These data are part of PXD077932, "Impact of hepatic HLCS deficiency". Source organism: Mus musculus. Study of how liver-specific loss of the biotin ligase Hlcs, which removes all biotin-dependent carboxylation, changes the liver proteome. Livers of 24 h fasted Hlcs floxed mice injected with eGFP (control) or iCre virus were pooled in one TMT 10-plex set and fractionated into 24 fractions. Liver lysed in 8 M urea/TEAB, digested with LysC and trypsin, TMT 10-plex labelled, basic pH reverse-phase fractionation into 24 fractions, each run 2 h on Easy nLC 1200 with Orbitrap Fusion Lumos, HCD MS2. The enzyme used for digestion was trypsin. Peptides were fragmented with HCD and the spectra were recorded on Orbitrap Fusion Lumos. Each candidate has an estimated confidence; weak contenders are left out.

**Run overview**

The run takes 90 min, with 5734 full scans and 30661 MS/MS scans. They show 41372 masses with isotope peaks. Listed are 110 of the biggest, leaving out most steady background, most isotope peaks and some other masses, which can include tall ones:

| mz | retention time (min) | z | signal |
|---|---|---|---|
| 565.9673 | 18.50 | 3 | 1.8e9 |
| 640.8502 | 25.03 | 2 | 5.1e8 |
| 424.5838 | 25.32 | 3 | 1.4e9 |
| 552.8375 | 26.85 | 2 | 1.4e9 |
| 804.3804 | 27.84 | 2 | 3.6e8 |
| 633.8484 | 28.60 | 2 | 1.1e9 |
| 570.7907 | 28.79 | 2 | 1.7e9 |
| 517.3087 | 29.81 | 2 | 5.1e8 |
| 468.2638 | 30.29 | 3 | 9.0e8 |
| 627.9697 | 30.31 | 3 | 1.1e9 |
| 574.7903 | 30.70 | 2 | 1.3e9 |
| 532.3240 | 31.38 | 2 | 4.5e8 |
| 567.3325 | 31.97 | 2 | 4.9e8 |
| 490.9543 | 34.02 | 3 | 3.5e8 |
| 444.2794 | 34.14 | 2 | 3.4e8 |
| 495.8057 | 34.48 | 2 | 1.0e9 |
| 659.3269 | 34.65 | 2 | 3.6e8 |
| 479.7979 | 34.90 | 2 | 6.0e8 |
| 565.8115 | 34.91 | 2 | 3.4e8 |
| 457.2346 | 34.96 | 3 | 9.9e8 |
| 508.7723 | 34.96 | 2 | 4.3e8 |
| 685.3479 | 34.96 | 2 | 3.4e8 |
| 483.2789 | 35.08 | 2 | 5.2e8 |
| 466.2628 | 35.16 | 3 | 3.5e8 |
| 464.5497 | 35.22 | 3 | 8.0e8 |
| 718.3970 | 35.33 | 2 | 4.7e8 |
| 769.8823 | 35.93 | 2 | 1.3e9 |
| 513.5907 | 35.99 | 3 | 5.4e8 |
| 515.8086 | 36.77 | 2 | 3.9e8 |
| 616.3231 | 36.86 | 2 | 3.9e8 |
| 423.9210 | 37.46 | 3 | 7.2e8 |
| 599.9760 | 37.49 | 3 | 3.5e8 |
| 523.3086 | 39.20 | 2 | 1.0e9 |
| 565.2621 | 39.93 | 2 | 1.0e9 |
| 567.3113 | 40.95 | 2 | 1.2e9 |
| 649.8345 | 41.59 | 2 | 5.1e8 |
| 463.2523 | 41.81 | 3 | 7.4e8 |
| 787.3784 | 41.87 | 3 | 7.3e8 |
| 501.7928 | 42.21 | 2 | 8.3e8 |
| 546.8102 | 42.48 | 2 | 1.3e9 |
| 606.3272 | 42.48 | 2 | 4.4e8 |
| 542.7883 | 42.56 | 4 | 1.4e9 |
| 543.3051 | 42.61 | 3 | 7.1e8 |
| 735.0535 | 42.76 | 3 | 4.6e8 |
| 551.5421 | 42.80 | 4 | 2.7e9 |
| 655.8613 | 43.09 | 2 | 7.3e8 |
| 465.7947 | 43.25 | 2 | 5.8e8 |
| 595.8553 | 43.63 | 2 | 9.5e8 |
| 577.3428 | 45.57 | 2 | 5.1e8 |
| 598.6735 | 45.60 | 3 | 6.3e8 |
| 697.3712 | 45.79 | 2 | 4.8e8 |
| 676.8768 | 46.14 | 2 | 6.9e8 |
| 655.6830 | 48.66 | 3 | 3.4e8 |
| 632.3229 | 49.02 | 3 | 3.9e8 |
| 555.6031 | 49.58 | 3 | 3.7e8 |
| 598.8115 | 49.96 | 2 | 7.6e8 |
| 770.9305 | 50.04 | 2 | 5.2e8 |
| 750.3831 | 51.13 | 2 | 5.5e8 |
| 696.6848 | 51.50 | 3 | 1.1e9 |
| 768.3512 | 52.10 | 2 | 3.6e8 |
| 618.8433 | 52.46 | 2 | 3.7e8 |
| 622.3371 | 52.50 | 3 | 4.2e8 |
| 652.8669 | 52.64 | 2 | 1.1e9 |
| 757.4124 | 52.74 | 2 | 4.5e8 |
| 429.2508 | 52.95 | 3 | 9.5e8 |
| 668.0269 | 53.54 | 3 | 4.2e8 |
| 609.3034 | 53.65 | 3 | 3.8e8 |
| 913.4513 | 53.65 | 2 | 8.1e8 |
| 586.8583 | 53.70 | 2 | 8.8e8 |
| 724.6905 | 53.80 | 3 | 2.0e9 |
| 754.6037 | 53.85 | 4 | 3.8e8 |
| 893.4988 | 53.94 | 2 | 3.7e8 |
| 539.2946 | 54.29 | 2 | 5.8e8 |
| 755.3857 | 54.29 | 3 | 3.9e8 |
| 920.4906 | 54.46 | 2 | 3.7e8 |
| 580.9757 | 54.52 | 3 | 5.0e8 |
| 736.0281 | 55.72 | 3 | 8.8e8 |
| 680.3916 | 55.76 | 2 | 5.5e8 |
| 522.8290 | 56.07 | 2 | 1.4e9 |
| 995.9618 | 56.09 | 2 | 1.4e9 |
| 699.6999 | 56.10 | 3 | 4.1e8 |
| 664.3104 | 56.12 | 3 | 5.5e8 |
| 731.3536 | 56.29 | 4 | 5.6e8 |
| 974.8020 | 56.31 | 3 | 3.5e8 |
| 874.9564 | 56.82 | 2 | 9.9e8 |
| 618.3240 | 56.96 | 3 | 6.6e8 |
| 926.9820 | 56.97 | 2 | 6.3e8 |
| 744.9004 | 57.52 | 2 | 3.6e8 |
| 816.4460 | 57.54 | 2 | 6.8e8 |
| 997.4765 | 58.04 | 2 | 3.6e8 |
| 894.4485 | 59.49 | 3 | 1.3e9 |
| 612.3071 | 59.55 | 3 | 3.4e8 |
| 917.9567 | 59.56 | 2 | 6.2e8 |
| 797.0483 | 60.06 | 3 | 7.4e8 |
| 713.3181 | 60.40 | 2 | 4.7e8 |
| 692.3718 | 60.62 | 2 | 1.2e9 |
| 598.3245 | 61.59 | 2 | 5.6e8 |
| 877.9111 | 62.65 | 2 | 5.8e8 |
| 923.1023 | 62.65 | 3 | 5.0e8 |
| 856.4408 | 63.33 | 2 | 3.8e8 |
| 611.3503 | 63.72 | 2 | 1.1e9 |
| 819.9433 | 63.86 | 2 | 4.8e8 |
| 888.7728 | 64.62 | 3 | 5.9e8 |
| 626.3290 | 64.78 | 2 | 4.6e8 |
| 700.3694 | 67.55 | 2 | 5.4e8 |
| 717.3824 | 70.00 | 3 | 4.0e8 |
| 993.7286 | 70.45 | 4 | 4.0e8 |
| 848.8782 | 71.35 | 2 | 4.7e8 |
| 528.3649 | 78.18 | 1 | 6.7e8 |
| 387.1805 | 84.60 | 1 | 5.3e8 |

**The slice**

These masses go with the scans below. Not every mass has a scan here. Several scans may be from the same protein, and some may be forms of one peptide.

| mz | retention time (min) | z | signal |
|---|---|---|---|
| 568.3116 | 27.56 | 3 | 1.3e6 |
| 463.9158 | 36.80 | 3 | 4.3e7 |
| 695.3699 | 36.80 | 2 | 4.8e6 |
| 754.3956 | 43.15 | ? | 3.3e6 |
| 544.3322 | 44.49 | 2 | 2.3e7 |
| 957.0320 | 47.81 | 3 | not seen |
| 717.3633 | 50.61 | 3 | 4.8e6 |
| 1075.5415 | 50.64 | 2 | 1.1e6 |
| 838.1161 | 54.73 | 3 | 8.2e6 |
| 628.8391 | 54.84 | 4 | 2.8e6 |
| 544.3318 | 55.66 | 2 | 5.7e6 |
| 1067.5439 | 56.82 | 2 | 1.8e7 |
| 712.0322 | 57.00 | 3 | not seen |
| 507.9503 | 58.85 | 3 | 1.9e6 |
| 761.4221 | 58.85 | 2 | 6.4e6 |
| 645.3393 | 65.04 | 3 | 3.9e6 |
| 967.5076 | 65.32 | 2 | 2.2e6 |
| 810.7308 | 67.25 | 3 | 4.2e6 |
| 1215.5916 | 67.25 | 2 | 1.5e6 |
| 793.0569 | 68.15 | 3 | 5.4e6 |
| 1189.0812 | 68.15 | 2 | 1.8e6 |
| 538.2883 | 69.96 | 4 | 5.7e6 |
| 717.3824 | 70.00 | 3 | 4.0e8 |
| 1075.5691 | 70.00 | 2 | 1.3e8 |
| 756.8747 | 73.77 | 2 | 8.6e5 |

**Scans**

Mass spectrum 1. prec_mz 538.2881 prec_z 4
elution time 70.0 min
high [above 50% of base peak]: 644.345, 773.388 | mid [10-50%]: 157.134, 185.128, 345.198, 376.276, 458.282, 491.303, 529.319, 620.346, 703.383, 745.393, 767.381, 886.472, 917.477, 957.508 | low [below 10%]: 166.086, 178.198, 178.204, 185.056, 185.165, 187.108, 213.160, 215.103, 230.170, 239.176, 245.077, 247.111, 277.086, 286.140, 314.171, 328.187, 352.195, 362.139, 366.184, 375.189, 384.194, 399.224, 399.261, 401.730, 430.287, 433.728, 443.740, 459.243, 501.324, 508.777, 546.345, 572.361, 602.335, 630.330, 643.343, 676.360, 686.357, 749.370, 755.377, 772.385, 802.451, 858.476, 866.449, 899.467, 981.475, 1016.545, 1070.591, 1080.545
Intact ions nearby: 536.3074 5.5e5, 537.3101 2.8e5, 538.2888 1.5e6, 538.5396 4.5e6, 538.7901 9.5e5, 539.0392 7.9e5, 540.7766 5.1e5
Putative IDs: {"[TMT6plex]-DLADELALVDVM[Oxidation]EDK[TMT6plex]": 0.99}
Source protein: L-lactate dehydrogenase A chain (Ldha, P06151)
Annotation:
y1 +K[TMT6plex] 376.276
y2 +D 491.303
y3 +E 620.346
y4 +M[Oxidation] 767.381
y4^2 384.194
y5 +V 866.449
y5^2 433.728
y6 +D 981.475
y7 +V 1080.545
b1 +[TMT6plex]-D 345.198
b2 +L 458.282
b3 +A 529.319
b4 +D 644.345
b5 +E 773.388
b6 +L 886.472
b7 +A 957.508
b8 +L 1070.591
y3-H2O 602.335
y4-CH4SO 703.383
y4-H2O 749.370
y4-CH4SO^2 352.195
y4-H2O^2 375.189
y5-CH4SO 802.451
y5-CH4SO^2 401.730
y6-CH4SO 917.477
y7-CH4SO 1016.545
y11-NH3^2 745.393
b5-H2O 755.377
a2 430.287
a3 501.324
a6 858.476
internal LA-CO 157.134
internal LA 185.128
internal LV-CO 185.165
internal VD-CO 187.108
internal LV 213.160
internal VD 215.103
internal DE 245.077
internal VM[Oxidation] 247.111
internal M[Oxidation]E 277.086
internal ELA 314.171
internal LVD 328.187
internal DVM[Oxidation] 362.139
internal ALVD 399.224
intact tag 230.170

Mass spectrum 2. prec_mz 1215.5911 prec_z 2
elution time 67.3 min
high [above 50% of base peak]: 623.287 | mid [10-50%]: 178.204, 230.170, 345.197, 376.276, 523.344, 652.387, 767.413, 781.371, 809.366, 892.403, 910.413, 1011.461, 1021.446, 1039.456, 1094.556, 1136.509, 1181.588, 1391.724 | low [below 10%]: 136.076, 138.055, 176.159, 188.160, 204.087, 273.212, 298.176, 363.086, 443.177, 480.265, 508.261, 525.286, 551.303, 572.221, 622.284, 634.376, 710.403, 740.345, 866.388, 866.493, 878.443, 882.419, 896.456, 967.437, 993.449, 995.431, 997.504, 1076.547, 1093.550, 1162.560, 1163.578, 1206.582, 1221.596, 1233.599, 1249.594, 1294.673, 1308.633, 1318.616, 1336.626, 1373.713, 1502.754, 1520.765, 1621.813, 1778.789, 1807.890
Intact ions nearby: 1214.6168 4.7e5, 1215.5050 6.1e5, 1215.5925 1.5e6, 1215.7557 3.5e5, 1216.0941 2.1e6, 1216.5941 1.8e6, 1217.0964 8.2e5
Putative IDs: {"[TMT6plex]-DYDWTEPLSPTEDEFK[TMT6plex]": 0.99}
Source protein: Dipeptidyl peptidase 9 (Dpp9, Q8BVG4)
Annotation:
y1 +K[TMT6plex] 376.276
y2 +F 523.344
y3 +E 652.387
y4 +D 767.413
y5 +E 896.456
y6 +T 997.504
y7 +P 1094.556
y8 +S 1181.588
y9 +L 1294.673
y10 +P 1391.724
y11 +E 1520.765
y12 +T 1621.813
y13 +W 1807.890
b1 +[TMT6plex]-D 345.197
b2 +Y 508.261
b3 +D 623.287
b4 +W 809.366
b5 +T 910.413
b6 +E 1039.456
b7 +P 1136.509
b8 +L 1249.594
b9 +S 1336.626
b13 1778.789
y3-H2O 634.376
y5-H2O 878.443
y7-H2O 1076.547
y8-H2O 1163.578
y10-H2O 1373.713
y11-H2O 1502.754
b5-H2O 892.403
b6-H2O 1021.446
b9-H2O 1318.616
a2 480.265
a4 781.371
a5 882.419
a6 1011.461
a8 1221.596
a9 1308.633
precursor-H2O^2 1206.582
internal PLS 298.176
internal PTED 443.177
internal PTEDE 572.221
imm. Y 136.076
intact tag 230.170

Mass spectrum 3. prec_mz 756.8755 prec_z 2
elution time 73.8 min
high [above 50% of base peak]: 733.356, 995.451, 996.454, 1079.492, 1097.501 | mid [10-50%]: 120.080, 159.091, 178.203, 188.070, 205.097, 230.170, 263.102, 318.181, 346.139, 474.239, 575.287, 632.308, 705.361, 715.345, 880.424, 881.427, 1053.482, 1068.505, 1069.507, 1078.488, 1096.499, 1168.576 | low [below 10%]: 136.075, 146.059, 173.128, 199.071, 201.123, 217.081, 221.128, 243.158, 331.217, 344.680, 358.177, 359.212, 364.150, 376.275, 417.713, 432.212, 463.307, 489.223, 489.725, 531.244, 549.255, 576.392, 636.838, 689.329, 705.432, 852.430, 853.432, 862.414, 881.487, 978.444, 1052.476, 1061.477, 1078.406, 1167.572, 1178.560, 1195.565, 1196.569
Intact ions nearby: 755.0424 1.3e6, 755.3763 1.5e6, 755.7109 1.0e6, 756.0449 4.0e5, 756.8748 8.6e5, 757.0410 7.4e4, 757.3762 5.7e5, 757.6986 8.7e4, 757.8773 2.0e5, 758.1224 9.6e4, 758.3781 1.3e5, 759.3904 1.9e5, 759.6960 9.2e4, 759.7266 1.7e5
Putative IDs: {"[TMT6plex]-EDTGTFDTVLW": 0.99}
Source protein: Thioredoxin reductase 2, mitochondrial (Txnrd2, Q9JLT4)
Annotation:
y1 +W 205.097
y2 +L 318.181
b1 +[TMT6plex]-E 359.212
b2 +D 474.239
b3 +T 575.287
b4 +G 632.308
b5 +T 733.356
b6 +F 880.424
b7 +D 995.451
b8 +T 1096.499
b9 +V 1195.565
b5-H2O 715.345
b6-H2O 862.414
b8-H2O 1078.488
a1 331.217
a5 705.361
a6 852.430
a8 1068.505
a9 1167.572
internal TV-CO 173.128
internal DT-H2O 199.071
internal TV 201.123
internal DT 217.081
internal FD 263.102
internal TFD-H2O 346.139
internal TFD 364.150
imm. F 120.080
imm. W 159.091
intact tag 230.170
a8+i 1069.507

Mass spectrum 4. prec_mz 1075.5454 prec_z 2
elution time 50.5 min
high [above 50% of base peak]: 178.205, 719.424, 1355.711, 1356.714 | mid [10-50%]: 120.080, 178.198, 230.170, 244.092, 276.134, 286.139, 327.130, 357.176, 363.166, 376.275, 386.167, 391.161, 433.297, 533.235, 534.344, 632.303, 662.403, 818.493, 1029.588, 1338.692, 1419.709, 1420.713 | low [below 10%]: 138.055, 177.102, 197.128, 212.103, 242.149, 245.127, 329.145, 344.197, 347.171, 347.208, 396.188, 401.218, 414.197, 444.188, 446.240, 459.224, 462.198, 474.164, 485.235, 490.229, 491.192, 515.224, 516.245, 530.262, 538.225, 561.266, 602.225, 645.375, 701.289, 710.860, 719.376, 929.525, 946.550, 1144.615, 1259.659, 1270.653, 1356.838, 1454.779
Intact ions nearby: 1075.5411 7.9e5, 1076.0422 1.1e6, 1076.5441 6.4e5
Putative IDs: {"AAVDAGFVPNDM[Oxidation]QVGQTGK[TMT6plex]": 0.95}
Source protein: Electron transfer flavoprotein subunit alpha, mitochondrial (Etfa, Q99LC5)
Annotation:
y1 +K[TMT6plex] 376.275
y2 +G 433.297
y3 +T 534.344
y4 +Q 662.403
y5 +G 719.424
y6 +V 818.493
y7 +Q 946.550
y11 1419.709
b3 +AAV 242.149
b4 +D 357.176
b6 +AG 485.235
b7 +F 632.303
y4-NH3 645.375
y7-NH3 929.525
y8-CH4SO 1029.588
y9-CH4SO 1144.615
y11-CH4SO 1355.711
y12-CH4SO 1454.779
internal DAG 244.092
internal AGF 276.134
internal AVD 286.139
internal PND 327.130
internal FVP 344.197
internal DAGF 391.161
internal GFVP 401.218
internal PNDM[Oxidation] 474.164
internal PNDM[Oxidation]Q 602.225
internal PNDM[Oxidation]QV 701.289
imm. F 120.080
intact tag 230.170
y11-CH4SO+i 1356.714
y11+i 1420.713

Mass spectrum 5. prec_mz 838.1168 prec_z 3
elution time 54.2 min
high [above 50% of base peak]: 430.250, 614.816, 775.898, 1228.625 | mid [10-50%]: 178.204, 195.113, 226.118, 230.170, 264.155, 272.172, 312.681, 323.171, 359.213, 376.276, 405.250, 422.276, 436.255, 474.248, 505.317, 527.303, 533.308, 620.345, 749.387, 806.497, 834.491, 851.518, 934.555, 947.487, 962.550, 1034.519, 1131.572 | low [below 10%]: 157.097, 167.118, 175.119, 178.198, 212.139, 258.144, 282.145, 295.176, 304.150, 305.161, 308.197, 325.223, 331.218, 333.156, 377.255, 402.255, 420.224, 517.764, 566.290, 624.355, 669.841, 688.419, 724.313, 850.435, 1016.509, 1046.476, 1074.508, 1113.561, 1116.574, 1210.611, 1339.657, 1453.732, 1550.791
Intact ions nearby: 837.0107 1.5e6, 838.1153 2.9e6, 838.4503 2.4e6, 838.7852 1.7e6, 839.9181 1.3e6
Putative IDs: {"[TMT6plex]-EAPPPLQPPQPPSPTEDEK[TMT6plex]": 0.99}
Source protein: Glucosidase 2 subunit beta (Prkcsh, O08795)
Annotation:
y1 +K[TMT6plex] 376.276
y2 +E 505.317
y3 +D 620.345
y4 +E 749.387
y5 +T 850.435
y6 +P 947.487
y6^2 474.248
y7 +S 1034.519
y7^2 517.764
y8 +P 1131.572
y8^2 566.290
y9 +P 1228.625
y9^2 614.816
y11 +PQ 1453.732
y12 +P 1550.791
y12^2 775.898
b1 +[TMT6plex]-E 359.213
b2 +A 430.250
b3 +P 527.303
b4 +P 624.355
b6 +PL 834.491
b7 +Q 962.550
y7-H2O 1016.509
y8-H2O 1113.561
y9-H2O 1210.611
y10-NH3 1339.657
y10-H2O^2 669.841
a1 331.218
a2 402.255
a6 806.497
a7 934.555
internal PP-CO 167.118
internal PP 195.113
internal QP 226.118
internal PPS 282.145
internal PPL 308.197
internal QPP 323.171
internal PPPL 405.250
internal PPQP 420.224
internal PPLQ 436.255
internal PPPLQ 533.308
intact tag 230.170

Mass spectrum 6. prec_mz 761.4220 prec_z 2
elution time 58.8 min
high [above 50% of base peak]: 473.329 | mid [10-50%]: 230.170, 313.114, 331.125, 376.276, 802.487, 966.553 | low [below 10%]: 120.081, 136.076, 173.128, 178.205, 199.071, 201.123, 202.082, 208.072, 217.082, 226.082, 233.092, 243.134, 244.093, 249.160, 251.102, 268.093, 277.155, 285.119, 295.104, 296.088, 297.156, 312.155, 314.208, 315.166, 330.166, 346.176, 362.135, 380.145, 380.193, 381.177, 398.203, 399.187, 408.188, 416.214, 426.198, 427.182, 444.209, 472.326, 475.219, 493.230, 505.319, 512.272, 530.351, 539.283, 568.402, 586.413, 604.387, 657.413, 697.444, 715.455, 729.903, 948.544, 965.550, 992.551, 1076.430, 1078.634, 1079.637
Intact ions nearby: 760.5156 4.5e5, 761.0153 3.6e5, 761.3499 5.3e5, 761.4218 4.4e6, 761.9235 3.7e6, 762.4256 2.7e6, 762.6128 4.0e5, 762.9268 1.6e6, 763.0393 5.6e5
Putative IDs: {"ENSLLYSEIPK[TMT6plex]": 0.99}
Source protein: Dipeptidyl peptidase 9 (Dpp9, Q8BVG4)
Annotation:
y1 +K[TMT6plex] 376.276
y2 +P 473.329
y3 +I 586.413
y4 +E 715.455
y5 +S 802.487
y6 +Y 965.550
y7 +L 1078.634
b2 +EN 244.093
b3 +S 331.125
b4 +L 444.209
y3-H2O 568.402
y4-H2O 697.444
b2-H2O 226.082
b3-H2O 313.114
b4-H2O 426.198
b4-NH3 427.182
b5-H2O 539.283
a4 416.214
internal SL-CO 173.128
internal SE-H2O 199.071
internal SL 201.123
internal NS 202.082
internal SE 217.082
internal YS-H2O 233.092
internal EI 243.134
internal LY-CO 249.160
internal YS 251.102
internal LY 277.155
internal NSL-H2O 297.156
internal SEI-H2O 312.155
internal SLL 314.208
internal NSL 315.166
internal SEI 330.166
internal YSE-H2O 362.135
internal YSE 380.145
internal LYSE 493.230
imm. Y 136.076
intact tag 230.170

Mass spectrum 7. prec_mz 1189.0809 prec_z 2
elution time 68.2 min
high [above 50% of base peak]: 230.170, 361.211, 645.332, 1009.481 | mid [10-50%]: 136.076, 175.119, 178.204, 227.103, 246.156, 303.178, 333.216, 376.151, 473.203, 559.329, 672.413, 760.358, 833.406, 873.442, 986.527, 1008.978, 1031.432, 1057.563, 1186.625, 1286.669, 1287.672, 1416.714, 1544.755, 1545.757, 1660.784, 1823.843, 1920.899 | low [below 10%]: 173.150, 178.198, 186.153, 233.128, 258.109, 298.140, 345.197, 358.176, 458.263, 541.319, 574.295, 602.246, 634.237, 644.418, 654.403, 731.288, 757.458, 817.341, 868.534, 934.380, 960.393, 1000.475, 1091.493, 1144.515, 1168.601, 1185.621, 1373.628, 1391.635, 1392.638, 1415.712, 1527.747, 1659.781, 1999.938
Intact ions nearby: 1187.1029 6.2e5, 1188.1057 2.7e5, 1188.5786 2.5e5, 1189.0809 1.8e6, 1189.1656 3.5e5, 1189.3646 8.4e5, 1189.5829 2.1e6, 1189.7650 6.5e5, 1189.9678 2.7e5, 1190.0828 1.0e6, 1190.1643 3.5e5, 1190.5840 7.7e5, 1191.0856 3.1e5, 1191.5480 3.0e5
Putative IDs: {"[TMT6plex]-MPPYDEETQAIIDAAQEAR": 0.99}
Source protein: Glucosidase 2 subunit beta (Prkcsh, O08795)
Annotation:
y1 +R 175.119
y2 +A 246.156
y5 +AQE 574.295
y6 +A 645.332
y7 +D 760.358
y8 +I 873.442
y9 +I 986.527
y10 +A 1057.563
y11 +Q 1185.621
y12 +T 1286.669
y13 +E 1415.712
y14 +E 1544.755
y15 +D 1659.781
y18^2 +PPY 1008.978
b1 +[TMT6plex]-M 361.211
b2 +P 458.263
b5 +PYD 833.406
b7 +EE 1091.493
b10 +TQA 1391.635
y3-NH3 358.176
y11-NH3 1168.601
y18-NH3 1999.938
b10-H2O 1373.628
a1 333.216
internal QE 258.109
internal PYD 376.151
internal PPYD 473.203
internal PPYDE 602.246
internal PYDEE 634.237
internal PPYDEE 731.288
imm. Y 136.076
intact tag 230.170
y11+i 1186.625
y12+i 1287.672
b10+i 1392.638
y14+i 1545.757

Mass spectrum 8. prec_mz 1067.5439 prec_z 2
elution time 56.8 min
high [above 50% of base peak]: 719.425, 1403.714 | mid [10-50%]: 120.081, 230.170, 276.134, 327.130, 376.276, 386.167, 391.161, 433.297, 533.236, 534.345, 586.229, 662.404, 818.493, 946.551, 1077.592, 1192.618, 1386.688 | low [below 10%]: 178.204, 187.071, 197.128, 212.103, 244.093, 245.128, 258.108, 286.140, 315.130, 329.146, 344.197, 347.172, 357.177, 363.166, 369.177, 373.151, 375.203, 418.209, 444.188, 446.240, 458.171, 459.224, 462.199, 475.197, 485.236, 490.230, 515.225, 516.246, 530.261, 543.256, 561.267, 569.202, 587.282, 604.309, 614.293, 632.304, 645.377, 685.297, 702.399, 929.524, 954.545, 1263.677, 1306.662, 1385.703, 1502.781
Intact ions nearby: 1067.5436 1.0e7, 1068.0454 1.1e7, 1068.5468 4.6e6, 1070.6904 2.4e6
Against scan 4, this peptide measures about 16.00 Da lighter. The peaks in common include scan 4's b7, y1, y2, y3, y4, y5, y6 and y7. Moved by the same mass: scan 4's y11 to 1403.714.
Putative IDs: {"AAVDAGFVPNDMQVGQTGK[TMT6plex]": 0.99}
Source protein: Electron transfer flavoprotein subunit alpha, mitochondrial (Etfa, Q99LC5)
Annotation:
y1 +K[TMT6plex] 376.276
y2 +G 433.297
y3 +T 534.345
y4 +Q 662.404
y5 +G 719.425
y6 +V 818.493
y7 +Q 946.551
y8 +M 1077.592
y9 +D 1192.618
y10 +N 1306.662
y11 +P 1403.714
y12 +V 1502.781
b4 357.177
b6 +AG 485.236
b7 +F 632.304
y4-NH3 645.377
y5-NH3 702.399
y7-NH3 929.524
y11-H2O 1385.703
y11-NH3 1386.688
b7-H2O 614.293
a7 604.309
internal DA 187.071
internal VP 197.128
internal PN 212.103
internal DAG 244.093
internal AGF 276.134
internal AVD 286.140
internal PND 327.130
internal FVP 344.197
internal AGFV 375.203
internal DAGF 391.161
internal PNDM 458.171
internal PNDMQ 586.229
internal PNDMQV 685.297
imm. F 120.081
intact tag 230.170

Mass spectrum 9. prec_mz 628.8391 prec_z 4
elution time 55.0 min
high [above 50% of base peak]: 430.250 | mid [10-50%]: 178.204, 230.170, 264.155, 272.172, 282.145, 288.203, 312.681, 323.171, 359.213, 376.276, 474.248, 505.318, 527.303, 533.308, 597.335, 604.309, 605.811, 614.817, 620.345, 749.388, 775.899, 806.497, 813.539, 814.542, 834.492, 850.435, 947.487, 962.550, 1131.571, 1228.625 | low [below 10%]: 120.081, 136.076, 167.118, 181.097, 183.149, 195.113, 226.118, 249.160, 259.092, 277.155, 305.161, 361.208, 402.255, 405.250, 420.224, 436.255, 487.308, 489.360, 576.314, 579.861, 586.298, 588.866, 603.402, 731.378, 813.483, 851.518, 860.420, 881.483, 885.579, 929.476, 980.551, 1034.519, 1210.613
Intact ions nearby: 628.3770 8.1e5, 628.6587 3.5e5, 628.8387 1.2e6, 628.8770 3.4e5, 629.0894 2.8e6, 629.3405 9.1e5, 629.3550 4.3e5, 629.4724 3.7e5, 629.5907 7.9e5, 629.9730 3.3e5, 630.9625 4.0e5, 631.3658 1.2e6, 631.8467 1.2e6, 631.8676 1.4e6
Same neutral mass as scan 5, at another charge. The peaks in common include scan 5's y5, y6, y6^2, y7, y8, y9, y9^2 and y12^2.
Putative IDs: {"[TMT6plex]-EAPPPLQPPQPPSPTEDEK[TMT6plex]": 0.99}
Source protein: Glucosidase 2 subunit beta (Prkcsh, O08795)
Annotation:
y1 +K[TMT6plex] 376.276
y2 +E 505.318
y3 +D 620.345
y4 +E 749.388
y5 +T 850.435
y6 +P 947.487
y6^2 474.248
y7 +S 1034.519
y8 +P 1131.571
y9 +P 1228.625
y9^2 614.817
y12^2 +PPQ 775.899
b1 +[TMT6plex]-E 359.213
b2 +A 430.250
b3 +P 527.303
b6 +PPL 834.492
b7 +Q 962.550
y2-H2O 487.308
y4-H2O 731.378
y6-H2O 929.476
y9-H2O 1210.613
y9-H2O^2 605.811
a2 402.255
a6 806.497
internal PP-CO 167.118
internal PP 195.113
internal QP 226.118
internal PPS 282.145
internal QPP 323.171
internal PPPL 405.250
internal PPQP 420.224
internal PPLQ 436.255
internal PPPLQ 533.308
internal PPQPPS 604.309
intact tag 230.170

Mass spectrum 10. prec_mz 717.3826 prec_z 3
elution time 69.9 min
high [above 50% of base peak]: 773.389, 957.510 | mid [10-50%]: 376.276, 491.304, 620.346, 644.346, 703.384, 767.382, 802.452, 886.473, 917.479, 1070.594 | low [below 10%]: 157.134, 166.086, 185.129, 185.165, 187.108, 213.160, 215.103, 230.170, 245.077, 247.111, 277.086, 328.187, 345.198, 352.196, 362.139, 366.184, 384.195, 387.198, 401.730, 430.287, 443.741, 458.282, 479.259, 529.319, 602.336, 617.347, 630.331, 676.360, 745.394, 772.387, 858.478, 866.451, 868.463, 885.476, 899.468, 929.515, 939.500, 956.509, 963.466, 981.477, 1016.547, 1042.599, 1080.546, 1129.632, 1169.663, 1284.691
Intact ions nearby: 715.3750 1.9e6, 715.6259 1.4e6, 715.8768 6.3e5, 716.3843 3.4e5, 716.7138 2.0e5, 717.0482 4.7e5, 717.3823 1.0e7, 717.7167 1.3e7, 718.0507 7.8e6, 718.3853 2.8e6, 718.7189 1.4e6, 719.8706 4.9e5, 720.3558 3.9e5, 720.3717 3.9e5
Same neutral mass as scan 1, at another charge and at about the same time. Recurring here: scan 1's y1, y2, y3, y4, y4^2, y5, y6 and y7.
Putative IDs: {"[TMT6plex]-DLADELALVDVM[Oxidation]EDK[TMT6plex]": 0.99}
Source protein: L-lactate dehydrogenase A chain (Ldha, P06151)
Annotation:
y1 +K[TMT6plex] 376.276
y2 +D 491.304
y3 +E 620.346
y4 +M[Oxidation] 767.382
y4^2 384.195
y5 +V 866.451
y6 +D 981.477
y7 +V 1080.546
b1 +[TMT6plex]-D 345.198
b2 +L 458.282
b3 +A 529.319
b4 +D 644.346
b5 +E 773.389
b6 +L 886.473
b7 +A 957.510
b8 +L 1070.594
b9 +V 1169.663
b10 +D 1284.691
y3-H2O 602.336
y4-CH4SO 703.384
y4-CH4SO^2 352.196
y5-CH4SO 802.452
y6-CH4SO 917.479
y6-H2O 963.466
y7-CH4SO 1016.547
y8-CH4SO 1129.632
y11-NH3^2 745.394
b6-H2O 868.463
b7-H2O 939.500
a2 430.287
a6 858.478
a7 929.515
a8 1042.599
internal LA-CO 157.134
internal LA 185.129
internal LV-CO 185.165
internal VD-CO 187.108
internal LV 213.160
internal VD 215.103
internal DE 245.077
internal VM[Oxidation] 247.111
internal M[Oxidation]E 277.086
internal LVD 328.187
internal DVM[Oxidation] 362.139
intact tag 230.170

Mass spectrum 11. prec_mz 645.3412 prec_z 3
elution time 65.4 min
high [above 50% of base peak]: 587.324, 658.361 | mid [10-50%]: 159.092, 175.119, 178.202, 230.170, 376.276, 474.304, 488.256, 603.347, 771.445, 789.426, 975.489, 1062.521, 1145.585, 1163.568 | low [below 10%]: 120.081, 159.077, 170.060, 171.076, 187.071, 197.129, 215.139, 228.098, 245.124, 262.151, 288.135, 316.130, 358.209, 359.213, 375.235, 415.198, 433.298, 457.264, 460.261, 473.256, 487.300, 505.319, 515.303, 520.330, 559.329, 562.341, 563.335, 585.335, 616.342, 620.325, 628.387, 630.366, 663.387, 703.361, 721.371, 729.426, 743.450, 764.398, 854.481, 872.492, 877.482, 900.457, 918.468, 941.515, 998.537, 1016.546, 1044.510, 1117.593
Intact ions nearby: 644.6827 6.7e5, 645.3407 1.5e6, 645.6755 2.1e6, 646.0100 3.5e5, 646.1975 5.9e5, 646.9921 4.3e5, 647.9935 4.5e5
Putative IDs: {"[TMT6plex]-EEVALTSGEWEVLSR": 0.99}
Source protein: Dipeptidyl peptidase 9 (Dpp9, Q8BVG4)
Annotation:
y1 +R 175.119
y2 +S 262.151
y3 +L 375.235
y4 +V 474.304
y5 +E 603.347
y6 +W 789.426
y7 +E 918.468
y8 +G 975.489
y9 +S 1062.521
y10 +T 1163.568
b1 +[TMT6plex]-E 359.213
b2 +E 488.256
b3 +V 587.324
b4 +A 658.361
b5 +L 771.445
b6 +T 872.492
b8 +SG 1016.546
b9 +E 1145.585
y2-NH3 245.124
y3-NH3 358.209
y5-H2O 585.335
y7-H2O 900.457
y9-H2O 1044.510
b6-H2O 854.481
b7-H2O 941.515
b8-H2O 998.537
a2 460.261
a3 559.329
a4 630.366
a5 743.450
a9 1117.593
internal GE-CO 159.077
internal GE 187.071
internal LT-H2O 197.129
internal LT 215.139
internal EW-CO 288.135
internal EW 316.130
internal WEV 415.198
imm. W 159.092
intact tag 230.170
Probably mixed in: [TMT6plex]-DLGLSESGEDVNAAILDESGK[TMT6plex]/4 at m/z 645.09, with y1 376.276, y2 433.298, b3 515.303, y3 520.330, b4 628.387, y5 764.398, y6 877.482

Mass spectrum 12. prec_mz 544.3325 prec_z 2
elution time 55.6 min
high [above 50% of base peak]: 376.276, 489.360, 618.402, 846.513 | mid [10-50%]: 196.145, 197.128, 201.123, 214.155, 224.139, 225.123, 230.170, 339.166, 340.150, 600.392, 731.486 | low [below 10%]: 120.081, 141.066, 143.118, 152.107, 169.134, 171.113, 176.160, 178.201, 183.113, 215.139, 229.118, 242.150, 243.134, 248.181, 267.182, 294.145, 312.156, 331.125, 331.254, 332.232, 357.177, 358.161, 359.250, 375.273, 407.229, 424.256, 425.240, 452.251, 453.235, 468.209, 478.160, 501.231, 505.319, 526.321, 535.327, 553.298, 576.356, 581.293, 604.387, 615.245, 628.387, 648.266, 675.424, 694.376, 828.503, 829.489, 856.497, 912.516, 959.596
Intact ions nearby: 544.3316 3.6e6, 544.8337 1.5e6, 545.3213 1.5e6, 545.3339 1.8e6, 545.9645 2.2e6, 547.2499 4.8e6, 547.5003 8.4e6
Putative IDs: {"QLDIELK[TMT6plex]": 0.50, "QLDLELK[TMT6plex]": 0.50}
The I/L forms fit the peaks equally well.
Source protein: Serine/threonine-protein kinase N2 (Pkn2, Q8BWW9) (or a close relative)
Annotation, taking the likeliest candidate:
y1 +K[TMT6plex] 376.276
y2 +L 489.360
y3 +E 618.402
y4 +I 731.486
y5 +D 846.513
y6 +L 959.596
b2 +QL 242.150
b3 +D 357.177
y1-NH3 359.250
y3-H2O 600.392
y5-H2O 828.503
y5-NH3 829.489
b2-H2O 224.139
b2-NH3 225.123
b3-H2O 339.166
b3-NH3 340.150
b4-H2O 452.251
b4-NH3 453.235
b5-H2O 581.293
b6-H2O 694.376
a2 214.155
precursor-H2O^2 535.327
internal LD-CO 201.123
internal IE-CO 215.139
internal LD 229.118
internal IE 243.134
internal DIE 358.161
intact tag 230.170

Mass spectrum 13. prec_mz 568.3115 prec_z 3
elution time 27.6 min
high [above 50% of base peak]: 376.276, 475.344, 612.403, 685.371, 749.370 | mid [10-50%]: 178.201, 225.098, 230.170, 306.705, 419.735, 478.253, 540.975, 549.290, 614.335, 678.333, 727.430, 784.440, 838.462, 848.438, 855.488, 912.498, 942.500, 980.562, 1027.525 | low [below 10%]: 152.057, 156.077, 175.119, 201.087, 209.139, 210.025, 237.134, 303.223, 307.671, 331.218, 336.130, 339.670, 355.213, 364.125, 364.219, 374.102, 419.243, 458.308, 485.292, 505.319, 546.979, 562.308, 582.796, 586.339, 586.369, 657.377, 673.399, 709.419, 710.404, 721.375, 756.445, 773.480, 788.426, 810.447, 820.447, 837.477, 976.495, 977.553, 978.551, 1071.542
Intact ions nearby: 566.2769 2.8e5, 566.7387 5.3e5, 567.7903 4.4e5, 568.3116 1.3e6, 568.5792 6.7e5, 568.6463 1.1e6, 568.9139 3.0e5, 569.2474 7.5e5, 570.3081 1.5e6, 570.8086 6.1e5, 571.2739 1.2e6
Putative IDs: {"[TMT6plex]-TM[Oxidation]AEAVQN[Deamidated]HVK[TMT6plex]": 0.99}
Source protein: Thioredoxin reductase 2, mitochondrial (Txnrd2, Q9JLT4)
Annotation:
y1 +K[TMT6plex] 376.276
y2 +V 475.344
y3 +H 612.403
y3^2 306.705
y4 +N[Deamidated] 727.430
y4^2 364.219
y5 +Q 855.488
b1 +[TMT6plex]-T 331.218
b2 +M[Oxidation] 478.253
b3 +A 549.290
b4 +E 678.333
b5 +A 749.370
b6 +V 848.438
b7 +Q 976.495
y4-H2O 709.419
y4-NH3 710.404
y5-NH3 838.462
y5-NH3^2 419.735
b3-CH4SO 485.292
b4-CH4SO 614.335
b5-CH4SO 685.371
b6-CH4SO 784.440
b7-CH4SO 912.498
b8-CH4SO 1027.525
a1 303.223
a5 721.375
a6 820.447
precursor-CH4SO^3 546.979
precursor-H2O^3 562.308
internal AE 201.087
internal HV-CO 209.139
internal HV 237.134
intact tag 230.170

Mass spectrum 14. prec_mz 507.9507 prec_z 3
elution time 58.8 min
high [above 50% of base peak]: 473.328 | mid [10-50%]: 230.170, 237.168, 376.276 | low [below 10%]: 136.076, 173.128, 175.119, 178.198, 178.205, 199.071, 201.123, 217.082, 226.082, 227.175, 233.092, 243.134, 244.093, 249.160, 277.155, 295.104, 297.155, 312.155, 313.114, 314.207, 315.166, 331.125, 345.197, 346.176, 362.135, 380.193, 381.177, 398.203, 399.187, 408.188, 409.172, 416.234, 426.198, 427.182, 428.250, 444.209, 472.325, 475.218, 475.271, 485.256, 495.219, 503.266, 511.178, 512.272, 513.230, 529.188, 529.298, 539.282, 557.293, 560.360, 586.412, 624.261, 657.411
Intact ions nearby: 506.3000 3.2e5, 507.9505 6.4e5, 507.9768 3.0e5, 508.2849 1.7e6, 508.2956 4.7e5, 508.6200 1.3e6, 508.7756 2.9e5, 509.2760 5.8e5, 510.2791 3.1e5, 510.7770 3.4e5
Same neutral mass as scan 6, in a different charge state and at about the same time. Shared peaks include scan 6's b2, b3, b4, y1, y2 and y3.
Putative IDs: {"ENSLLYSEIPK[TMT6plex]": 0.99}
Source protein: Dipeptidyl peptidase 9 (Dpp9, Q8BVG4)
Annotation:
y1 +K[TMT6plex] 376.276
y2 +P 473.328
y2^2 237.168
y3 +I 586.412
b2 +EN 244.093
b3 +S 331.125
b4 +L 444.209
b5 +L 557.293
b2-H2O 226.082
b3-H2O 313.114
b4-H2O 426.198
b4-NH3 427.182
b5-H2O 539.282
a5 529.298
internal SL-CO 173.128
internal SE-H2O 199.071
internal SL 201.123
internal SE 217.082
internal LL 227.175
internal EI 243.134
internal LY-CO 249.160
internal LY 277.155
internal NSL-H2O 297.155
internal SLL 314.207
internal NSL 315.166
internal NSLL 428.250
imm. Y 136.076
intact tag 230.170

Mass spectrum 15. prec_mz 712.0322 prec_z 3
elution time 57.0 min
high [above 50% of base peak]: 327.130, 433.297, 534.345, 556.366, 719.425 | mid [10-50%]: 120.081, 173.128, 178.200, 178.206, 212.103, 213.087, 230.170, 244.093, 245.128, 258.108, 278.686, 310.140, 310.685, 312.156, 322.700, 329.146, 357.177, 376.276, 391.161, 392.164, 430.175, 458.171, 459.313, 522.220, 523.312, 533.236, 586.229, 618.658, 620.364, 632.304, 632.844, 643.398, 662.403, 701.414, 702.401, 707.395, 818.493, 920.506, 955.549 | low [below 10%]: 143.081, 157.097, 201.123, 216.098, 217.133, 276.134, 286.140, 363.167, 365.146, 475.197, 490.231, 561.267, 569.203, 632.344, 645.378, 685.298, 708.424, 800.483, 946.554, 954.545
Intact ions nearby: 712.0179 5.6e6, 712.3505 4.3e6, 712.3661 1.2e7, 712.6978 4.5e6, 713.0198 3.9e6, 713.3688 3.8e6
Same neutral mass as scan 8, in a different charge state and at about the same time. Shared peaks include scan 8's b7, y1, y2, y3, y4, y5, y6 and y7.
Putative IDs: {"AAVDAGFVPNDMQVGQTGK[TMT6plex]": 0.99}
Source protein: Electron transfer flavoprotein subunit alpha, mitochondrial (Etfa, Q99LC5)
Annotation:
y1 +K[TMT6plex] 376.276
y2 +G 433.297
y3 +T 534.345
y4 +Q 662.403
y5 +G 719.425
y6 +V 818.493
y7 +Q 946.554
b2 +AA 143.081
b4 +VD 357.177
b7 +AGF 632.304
y4-NH3 645.378
y4-H2O^2 322.700
y5-H2O 701.414
y5-NH3 702.401
y6-H2O 800.483
internal DAG 244.093
internal AGF 276.134
internal AVD 286.140
internal PND 327.130
internal DAGF 391.161
internal PNDM 458.171
internal PNDMQ 586.229
internal PNDMQV 685.298
imm. F 120.081
intact tag 230.170

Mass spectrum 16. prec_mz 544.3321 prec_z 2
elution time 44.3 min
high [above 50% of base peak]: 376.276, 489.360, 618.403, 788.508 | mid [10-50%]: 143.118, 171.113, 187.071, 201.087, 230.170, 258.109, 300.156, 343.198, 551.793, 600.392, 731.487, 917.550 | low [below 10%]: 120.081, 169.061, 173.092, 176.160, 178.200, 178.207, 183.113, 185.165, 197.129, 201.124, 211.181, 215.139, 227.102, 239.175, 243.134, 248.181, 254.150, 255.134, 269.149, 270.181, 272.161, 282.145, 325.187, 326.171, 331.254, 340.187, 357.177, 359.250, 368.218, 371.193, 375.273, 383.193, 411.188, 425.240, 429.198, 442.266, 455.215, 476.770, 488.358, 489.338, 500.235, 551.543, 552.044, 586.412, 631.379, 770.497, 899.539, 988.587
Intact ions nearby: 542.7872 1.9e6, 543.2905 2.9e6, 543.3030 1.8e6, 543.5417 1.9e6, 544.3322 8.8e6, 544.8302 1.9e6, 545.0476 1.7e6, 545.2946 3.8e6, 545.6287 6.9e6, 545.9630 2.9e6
Putative IDs: {"QLDIELK[TMT6plex]": 0.45, "QLDLELK[TMT6plex]": 0.45}
The I/L forms fit the peaks equally well.
Source protein: Serine/threonine-protein kinase N2 (Pkn2, Q8BWW9) (or a close relative)
Annotation, taking the likeliest candidate:
y1 +K[TMT6plex] 376.276
y2 +L 489.360
y3 +E 618.403
y4 +I 731.487
b3 +QLD 357.177
y1-NH3 359.250
y3-H2O 600.392
internal IE-CO 215.139
internal IE 243.134
intact tag 230.170

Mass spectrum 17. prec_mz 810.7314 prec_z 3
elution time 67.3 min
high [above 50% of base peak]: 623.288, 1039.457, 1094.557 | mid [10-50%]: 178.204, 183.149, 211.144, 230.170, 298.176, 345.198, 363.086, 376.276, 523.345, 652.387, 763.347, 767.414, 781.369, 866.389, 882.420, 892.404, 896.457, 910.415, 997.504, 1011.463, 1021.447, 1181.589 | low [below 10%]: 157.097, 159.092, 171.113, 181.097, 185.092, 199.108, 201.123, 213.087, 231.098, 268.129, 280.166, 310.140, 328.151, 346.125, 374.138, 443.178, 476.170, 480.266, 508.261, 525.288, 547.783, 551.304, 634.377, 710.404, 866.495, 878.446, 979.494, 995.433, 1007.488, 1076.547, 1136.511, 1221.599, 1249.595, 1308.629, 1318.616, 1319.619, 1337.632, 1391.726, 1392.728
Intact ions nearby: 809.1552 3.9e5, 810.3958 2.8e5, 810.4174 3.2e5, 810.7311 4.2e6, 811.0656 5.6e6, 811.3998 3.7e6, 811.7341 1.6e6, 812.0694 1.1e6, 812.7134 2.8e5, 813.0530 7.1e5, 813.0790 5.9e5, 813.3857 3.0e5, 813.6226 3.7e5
The same neutral mass as scan 2, in a different charge state and at about the same time. Shared peaks include scan 2's y2, y3, y4, y5, y6, y7, y8 and y10.
Putative IDs: {"[TMT6plex]-DYDWTEPLSPTEDEFK[TMT6plex]": 0.99}
Source protein: Dipeptidyl peptidase 9 (Dpp9, Q8BVG4)
Annotation:
y1 +K[TMT6plex] 376.276
y2 +F 523.345
y3 +E 652.387
y4 +D 767.414
y5 +E 896.457
y6 +T 997.504
y7 +P 1094.557
y7^2 547.783
y8 +S 1181.589
y10 +PL 1391.726
b1 +[TMT6plex]-D 345.198
b2 +Y 508.261
b3 +D 623.288
b5 +WT 910.415
b6 +E 1039.457
b7 +P 1136.511
b8 +L 1249.595
y3-H2O 634.377
y5-H2O 878.446
y6-H2O 979.494
y7-H2O 1076.547
b5-H2O 892.404
b6-H2O 1021.447
b9-H2O 1318.616
a2 480.266
a5 882.420
a6 1011.463
a8 1221.599
internal SP-CO 157.097
internal PT-CO 171.113
internal PT-H2O 181.097
internal PL-CO 183.149
internal SP 185.092
internal PT 199.108
internal LS 201.123
internal PL 211.144
internal TE-H2O 213.087
internal TE 231.098
internal PLS-H2O 280.166
internal PLS 298.176
internal TEP-H2O 310.140
internal TEP 328.151
internal TED 346.125
internal PTED 443.178
imm. W 159.092
intact tag 230.170
b9-H2O+i 1319.619
y10+i 1392.728

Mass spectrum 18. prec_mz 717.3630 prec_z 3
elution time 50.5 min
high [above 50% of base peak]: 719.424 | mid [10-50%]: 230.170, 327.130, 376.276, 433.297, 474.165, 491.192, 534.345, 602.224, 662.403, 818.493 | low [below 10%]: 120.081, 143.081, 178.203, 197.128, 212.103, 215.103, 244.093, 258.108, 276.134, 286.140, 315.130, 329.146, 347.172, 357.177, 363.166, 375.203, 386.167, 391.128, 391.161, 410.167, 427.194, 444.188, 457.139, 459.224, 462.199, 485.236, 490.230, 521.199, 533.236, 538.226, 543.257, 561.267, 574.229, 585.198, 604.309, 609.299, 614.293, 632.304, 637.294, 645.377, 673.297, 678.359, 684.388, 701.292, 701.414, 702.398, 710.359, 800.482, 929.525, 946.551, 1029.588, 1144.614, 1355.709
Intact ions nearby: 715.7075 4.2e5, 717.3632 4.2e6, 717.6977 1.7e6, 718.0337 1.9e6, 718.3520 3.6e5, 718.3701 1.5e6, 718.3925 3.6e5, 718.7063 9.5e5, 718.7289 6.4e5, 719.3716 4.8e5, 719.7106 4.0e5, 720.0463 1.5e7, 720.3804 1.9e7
Same neutral mass as scan 4, at another charge and at about the same time. The peaks in common include scan 4's b7, y1, y2, y3, y4, y5, y6 and y7.
Putative IDs: {"AAVDAGFVPNDM[Oxidation]QVGQTGK[TMT6plex]": 0.90, "AAVDAGFVP[Oxidation]NDMQVGQTGK[TMT6plex]": 0.05}
The fragments leave the site open.
Source protein: Electron transfer flavoprotein subunit alpha, mitochondrial (Etfa, Q99LC5)
Annotation, taking the likeliest candidate:
y1 +K[TMT6plex] 376.276
y2 +G 433.297
y3 +T 534.345
y4 +Q 662.403
y5 +G 719.424
y6 +V 818.493
y7 +Q 946.551
y11^2 710.359
b2 +AA 143.081
b4 +VD 357.177
b6 +AG 485.236
b7 +F 632.304
y4-NH3 645.377
y5-H2O 701.414
y5-NH3 702.398
y6-H2O 800.482
y7-NH3 929.525
y8-CH4SO 1029.588
y9-CH4SO 1144.614
y11-CH4SO 1355.709
y11-CH4SO^2 678.359
b7-H2O 614.293
a7 604.309
internal VP 197.128
internal PN 212.103
internal VD 215.103
internal DAG 244.093
internal AGF 276.134
internal AVD 286.140
internal PND 327.130
internal AGFV 375.203
internal DM[Oxidation]Q 391.128
internal DAGF 391.161
internal PNDM[Oxidation] 474.165
internal PNDM[Oxidation]Q 602.224
internal PNDM[Oxidation]QV 701.292
imm. F 120.081
intact tag 230.170

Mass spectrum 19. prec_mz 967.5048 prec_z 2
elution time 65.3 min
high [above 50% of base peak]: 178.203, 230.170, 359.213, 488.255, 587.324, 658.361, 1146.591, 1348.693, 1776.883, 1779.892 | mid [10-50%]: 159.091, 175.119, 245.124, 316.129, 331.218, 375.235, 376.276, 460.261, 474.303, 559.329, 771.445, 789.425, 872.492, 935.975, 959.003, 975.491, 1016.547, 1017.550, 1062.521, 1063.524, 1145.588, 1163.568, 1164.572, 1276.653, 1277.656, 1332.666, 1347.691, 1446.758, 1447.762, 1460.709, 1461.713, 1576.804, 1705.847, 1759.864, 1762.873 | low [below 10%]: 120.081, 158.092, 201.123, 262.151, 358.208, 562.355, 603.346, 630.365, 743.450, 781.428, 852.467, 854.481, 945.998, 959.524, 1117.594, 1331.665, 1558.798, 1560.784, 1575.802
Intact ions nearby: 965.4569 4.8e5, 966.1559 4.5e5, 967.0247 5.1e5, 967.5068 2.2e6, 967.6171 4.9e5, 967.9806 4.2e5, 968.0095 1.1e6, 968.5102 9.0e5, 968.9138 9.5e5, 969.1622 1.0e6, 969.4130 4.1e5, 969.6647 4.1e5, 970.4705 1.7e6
Same neutral mass as scan 11, at another charge and at about the same time. Recurring here: that scan's y2, y3, y4, y5, y6, y8, y9 and y10.
Putative IDs: {"[TMT6plex]-EEVALTSGEWEVLSR": 0.99}
Source protein: Dipeptidyl peptidase 9 (Dpp9, Q8BVG4)
Annotation:
y1 +R 175.119
y2 +S 262.151
y3 +L 375.235
y4 +V 474.303
y5 +E 603.346
y6 +W 789.425
y8 +GE 975.491
y9 +S 1062.521
y10 +T 1163.568
y11 +L 1276.653
y12 +A 1347.691
y13 +V 1446.758
y14 +E 1575.802
b1 +[TMT6plex]-E 359.213
b2 +E 488.255
b3 +V 587.324
b4 +A 658.361
b5 +L 771.445
b6 +T 872.492
b7 +S 959.524
b8 +G 1016.547
b9 +E 1145.588
b10 +W 1331.665
b11 +E 1460.709
y1-NH3 158.092
y2-NH3 245.124
y3-NH3 358.208
b6-H2O 854.481
a1 331.218
a2 460.261
a3 559.329
a4 630.365
a5 743.450
a9 1117.594
internal LS 201.123
internal EW 316.129
imm. W 159.091
intact tag 230.170
b8+i 1017.550
y9+i 1063.524
b9+i 1146.591

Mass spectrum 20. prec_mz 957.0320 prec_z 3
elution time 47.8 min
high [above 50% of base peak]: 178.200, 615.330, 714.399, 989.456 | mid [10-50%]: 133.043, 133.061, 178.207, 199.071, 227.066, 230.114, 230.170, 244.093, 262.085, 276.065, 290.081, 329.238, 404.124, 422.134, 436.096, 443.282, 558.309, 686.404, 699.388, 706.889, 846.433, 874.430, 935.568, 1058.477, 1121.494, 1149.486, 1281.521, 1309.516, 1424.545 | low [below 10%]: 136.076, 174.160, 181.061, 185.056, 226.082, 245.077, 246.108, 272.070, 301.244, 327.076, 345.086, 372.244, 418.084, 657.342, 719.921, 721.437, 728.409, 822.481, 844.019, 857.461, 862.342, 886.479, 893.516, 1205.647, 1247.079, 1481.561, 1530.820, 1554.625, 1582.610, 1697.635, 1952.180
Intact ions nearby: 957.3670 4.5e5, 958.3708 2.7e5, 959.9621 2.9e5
Putative IDs: {"[TMT6plex]-VNDGVC[Carbamidomethyl]DC[Carbamidomethyl]C[Carbamidomethyl]DGTDEYNSGTVC[Carbamidomethyl]EN": 0.99}
Source protein: Glucosidase 2 subunit beta (Prkcsh, O08795)
Annotation:
y1 +N 133.061
y3 +C[Carbamidomethyl]E 422.134
b1 +[TMT6plex]-V 329.238
b2 +N 443.282
b3 +D 558.309
b4 +G 615.330
b5 +V 714.399
b6 +C[Carbamidomethyl] 874.430
b7 +D 989.456
b8 +C[Carbamidomethyl] 1149.486
b9 +C[Carbamidomethyl] 1309.516
b10 +D 1424.545
b11 +G 1481.561
b12 +T 1582.610
b13 +D 1697.635
y2-H2O 244.093
y2-NH3 245.077
y3-H2O 404.124
y8-H2O 862.342
a1 301.244
a5 686.404
a6 846.433
a8 1121.494
a9 1281.521
a12 1554.625
internal SGT 246.108
internal C[Carbamidomethyl]E-CO 262.085
internal C[Carbamidomethyl]E-H2O 272.070
internal C[Carbamidomethyl]D 276.065
internal C[Carbamidomethyl]E 290.081
internal C[Carbamidomethyl]DC[Carbamidomethyl] 436.096
imm. C(cam) 133.043
imm. Y 136.076
intact tag 230.170

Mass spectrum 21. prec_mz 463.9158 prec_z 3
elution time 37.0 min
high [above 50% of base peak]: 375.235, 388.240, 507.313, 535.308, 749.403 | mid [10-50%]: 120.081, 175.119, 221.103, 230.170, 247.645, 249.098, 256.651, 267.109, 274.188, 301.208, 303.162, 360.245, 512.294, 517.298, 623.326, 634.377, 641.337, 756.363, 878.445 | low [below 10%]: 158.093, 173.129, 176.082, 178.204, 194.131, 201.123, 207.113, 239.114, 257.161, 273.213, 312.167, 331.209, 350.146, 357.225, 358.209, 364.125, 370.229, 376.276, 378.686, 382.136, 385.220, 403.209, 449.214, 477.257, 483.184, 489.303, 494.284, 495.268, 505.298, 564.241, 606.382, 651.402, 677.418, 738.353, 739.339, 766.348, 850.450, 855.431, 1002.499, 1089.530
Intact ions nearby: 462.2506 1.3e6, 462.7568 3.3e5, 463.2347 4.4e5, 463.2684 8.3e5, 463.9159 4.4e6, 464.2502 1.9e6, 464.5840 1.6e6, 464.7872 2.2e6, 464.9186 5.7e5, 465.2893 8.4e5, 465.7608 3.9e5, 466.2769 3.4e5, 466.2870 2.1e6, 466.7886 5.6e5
Putative IDs: {"[TMT6plex]-ASFVDEHTVR": 0.99}
Source protein: Thioredoxin reductase 2, mitochondrial (Txnrd2, Q9JLT4)
Annotation:
y1 +R 175.119
y2 +V 274.188
y3 +T 375.235
y4 +H 512.294
y4^2 256.651
y5 +E 641.337
y6 +D 756.363
y6^2 378.686
y7 +V 855.431
y8 +F 1002.499
y9 +S 1089.530
b1 +[TMT6plex]-A 301.208
b2 +S 388.240
b3 +F 535.308
b4 +V 634.377
b5 +D 749.403
b6 +E 878.445
y1-NH3 158.093
y2-NH3 257.161
y3-H2O 357.225
y3-NH3 358.209
y4-H2O 494.284
y4-NH3 495.268
y4-H2O^2 247.645
y5-H2O 623.326
y5-H2O^2 312.167
y6-H2O 738.353
y6-NH3 739.339
b2-H2O 370.229
b3-H2O 517.298
a1 273.213
a2 360.245
a3 507.313
a4 606.382
a6 850.450
internal TV-CO 173.129
internal TV 201.123
internal HT-H2O 221.103
internal HT 239.114
internal EH-H2O 249.098
internal EH 267.109
internal DEH-H2O 364.125
internal DEH 382.136
internal DEHT 483.184
imm. F 120.081
intact tag 230.170

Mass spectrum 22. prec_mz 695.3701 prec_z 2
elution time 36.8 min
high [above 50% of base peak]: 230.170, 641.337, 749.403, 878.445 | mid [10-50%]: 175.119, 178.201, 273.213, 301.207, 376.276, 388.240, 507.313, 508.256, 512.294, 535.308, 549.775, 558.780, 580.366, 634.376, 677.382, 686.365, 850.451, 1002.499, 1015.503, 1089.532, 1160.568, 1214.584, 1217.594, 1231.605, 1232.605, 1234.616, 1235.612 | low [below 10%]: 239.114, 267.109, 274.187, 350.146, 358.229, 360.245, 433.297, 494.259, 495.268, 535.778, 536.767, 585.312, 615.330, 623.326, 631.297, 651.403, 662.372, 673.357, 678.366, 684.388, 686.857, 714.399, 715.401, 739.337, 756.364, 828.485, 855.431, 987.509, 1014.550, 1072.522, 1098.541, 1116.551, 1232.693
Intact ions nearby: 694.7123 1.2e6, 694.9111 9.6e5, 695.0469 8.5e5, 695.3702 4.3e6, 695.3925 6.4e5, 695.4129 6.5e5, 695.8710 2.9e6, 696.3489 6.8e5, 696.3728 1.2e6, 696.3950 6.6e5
Same neutral mass as scan 21, in a different charge state and at about the same time. Shared peaks include scan 21's y1, y2, y4, y5, y6, y7, y8 and y9.
Putative IDs: {"[TMT6plex]-ASFVDEHTVR": 0.99}
Source protein: Thioredoxin reductase 2, mitochondrial (Txnrd2, Q9JLT4)
Annotation:
y1 +R 175.119
y2 +V 274.187
y4 +HT 512.294
y5 +E 641.337
y6 +D 756.364
y7 +V 855.431
y8 +F 1002.499
y9 +S 1089.532
b1 +[TMT6plex]-A 301.207
b2 +S 388.240
b3 +F 535.308
b4 +V 634.376
b5 +D 749.403
b6 +E 878.445
b7 +H 1015.503
b7^2 508.256
b8 +T 1116.551
b8^2 558.780
y4-NH3 495.268
y5-H2O 623.326
y6-NH3 739.337
b8-H2O 1098.541
b8-H2O^2 549.775
a1 273.213
a2 360.245
a3 507.313
a6 850.451
a7 987.509
precursor-H2O^2 686.365
precursor-NH3^2 686.857
internal HT 239.114
internal EH 267.109
intact tag 230.170

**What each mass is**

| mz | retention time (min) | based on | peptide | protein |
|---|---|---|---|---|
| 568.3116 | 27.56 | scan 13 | [TMT6plex]-TM[Oxidation]AEAVQN[Deamidated]HVK[TMT6plex] | Txnrd2 |
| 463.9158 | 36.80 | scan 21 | [TMT6plex]-ASFVDEHTVR | Txnrd2 |
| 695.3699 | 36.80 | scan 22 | [TMT6plex]-ASFVDEHTVR | Txnrd2 |
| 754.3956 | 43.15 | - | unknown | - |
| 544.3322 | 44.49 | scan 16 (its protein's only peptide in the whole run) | QLDIELK[TMT6plex] (I or L uncertain) | Pkn2 (or a close relative) (rests on one peptide) |
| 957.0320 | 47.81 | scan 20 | [TMT6plex]-VNDGVC[Carbamidomethyl]DC[Carbamidomethyl]C[Carbamidomethyl]DGTDEYNSGTVC[Carbamidomethyl]EN | Prkcsh |
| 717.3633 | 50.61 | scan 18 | AAVDAGFVPNDM[Oxidation]QVGQTGK[TMT6plex] (site uncertain) | Etfa |
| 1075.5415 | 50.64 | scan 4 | AAVDAGFVPNDM[Oxidation]QVGQTGK[TMT6plex] | Etfa |
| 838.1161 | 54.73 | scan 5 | [TMT6plex]-EAPPPLQPPQPPSPTEDEK[TMT6plex] | Prkcsh |
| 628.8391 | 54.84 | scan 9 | [TMT6plex]-EAPPPLQPPQPPSPTEDEK[TMT6plex] | Prkcsh |
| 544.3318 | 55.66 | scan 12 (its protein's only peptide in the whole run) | QLDIELK[TMT6plex] (I or L uncertain) | Pkn2 (or a close relative) (rests on one peptide) |
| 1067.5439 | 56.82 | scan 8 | AAVDAGFVPNDMQVGQTGK[TMT6plex] | Etfa |
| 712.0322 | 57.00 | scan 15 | AAVDAGFVPNDMQVGQTGK[TMT6plex] | Etfa |
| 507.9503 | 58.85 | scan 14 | ENSLLYSEIPK[TMT6plex] | Dpp9 |
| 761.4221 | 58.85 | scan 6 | ENSLLYSEIPK[TMT6plex] | Dpp9 |
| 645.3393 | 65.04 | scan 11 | [TMT6plex]-EEVALTSGEWEVLSR | Dpp9 |
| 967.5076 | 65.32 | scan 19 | [TMT6plex]-EEVALTSGEWEVLSR | Dpp9 |
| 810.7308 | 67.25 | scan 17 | [TMT6plex]-DYDWTEPLSPTEDEFK[TMT6plex] | Dpp9 |
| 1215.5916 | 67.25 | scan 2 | [TMT6plex]-DYDWTEPLSPTEDEFK[TMT6plex] | Dpp9 |
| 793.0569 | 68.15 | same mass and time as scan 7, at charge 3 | [TMT6plex]-MPPYDEETQAIIDAAQEAR | Prkcsh |
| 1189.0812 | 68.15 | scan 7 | [TMT6plex]-MPPYDEETQAIIDAAQEAR | Prkcsh |
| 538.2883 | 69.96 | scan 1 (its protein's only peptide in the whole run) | [TMT6plex]-DLADELALVDVM[Oxidation]EDK[TMT6plex] | Ldha (rests on one peptide) |
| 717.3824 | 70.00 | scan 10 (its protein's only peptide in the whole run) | [TMT6plex]-DLADELALVDVM[Oxidation]EDK[TMT6plex] | Ldha (rests on one peptide) |
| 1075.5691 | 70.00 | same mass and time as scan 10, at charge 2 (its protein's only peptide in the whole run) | [TMT6plex]-DLADELALVDVM[Oxidation]EDK[TMT6plex] | Ldha (rests on one peptide) |
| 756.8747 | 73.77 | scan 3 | [TMT6plex]-EDTGTFDTVLW | Txnrd2 |

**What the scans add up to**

- Scans 2, 6, 11, 14, 17 and 19: 3 peptides of Dipeptidyl peptidase 9 (Dpp9, Q8BVG4). These scans cover residues 82-92, 464-479 and 484-498 of its 862 residues.
- Scans 3, 13, 21 and 22: 3 peptides of Thioredoxin reductase 2, mitochondrial (Txnrd2, Q9JLT4). These scans cover residues 127-137, 159-168 and 304-314 of its 524 residues.
- Scans 5, 7, 9 and 20: 3 peptides of Glucosidase 2 subunit beta (Prkcsh, O08795). These scans cover residues 92-114 and 330-367 of its 521 residues.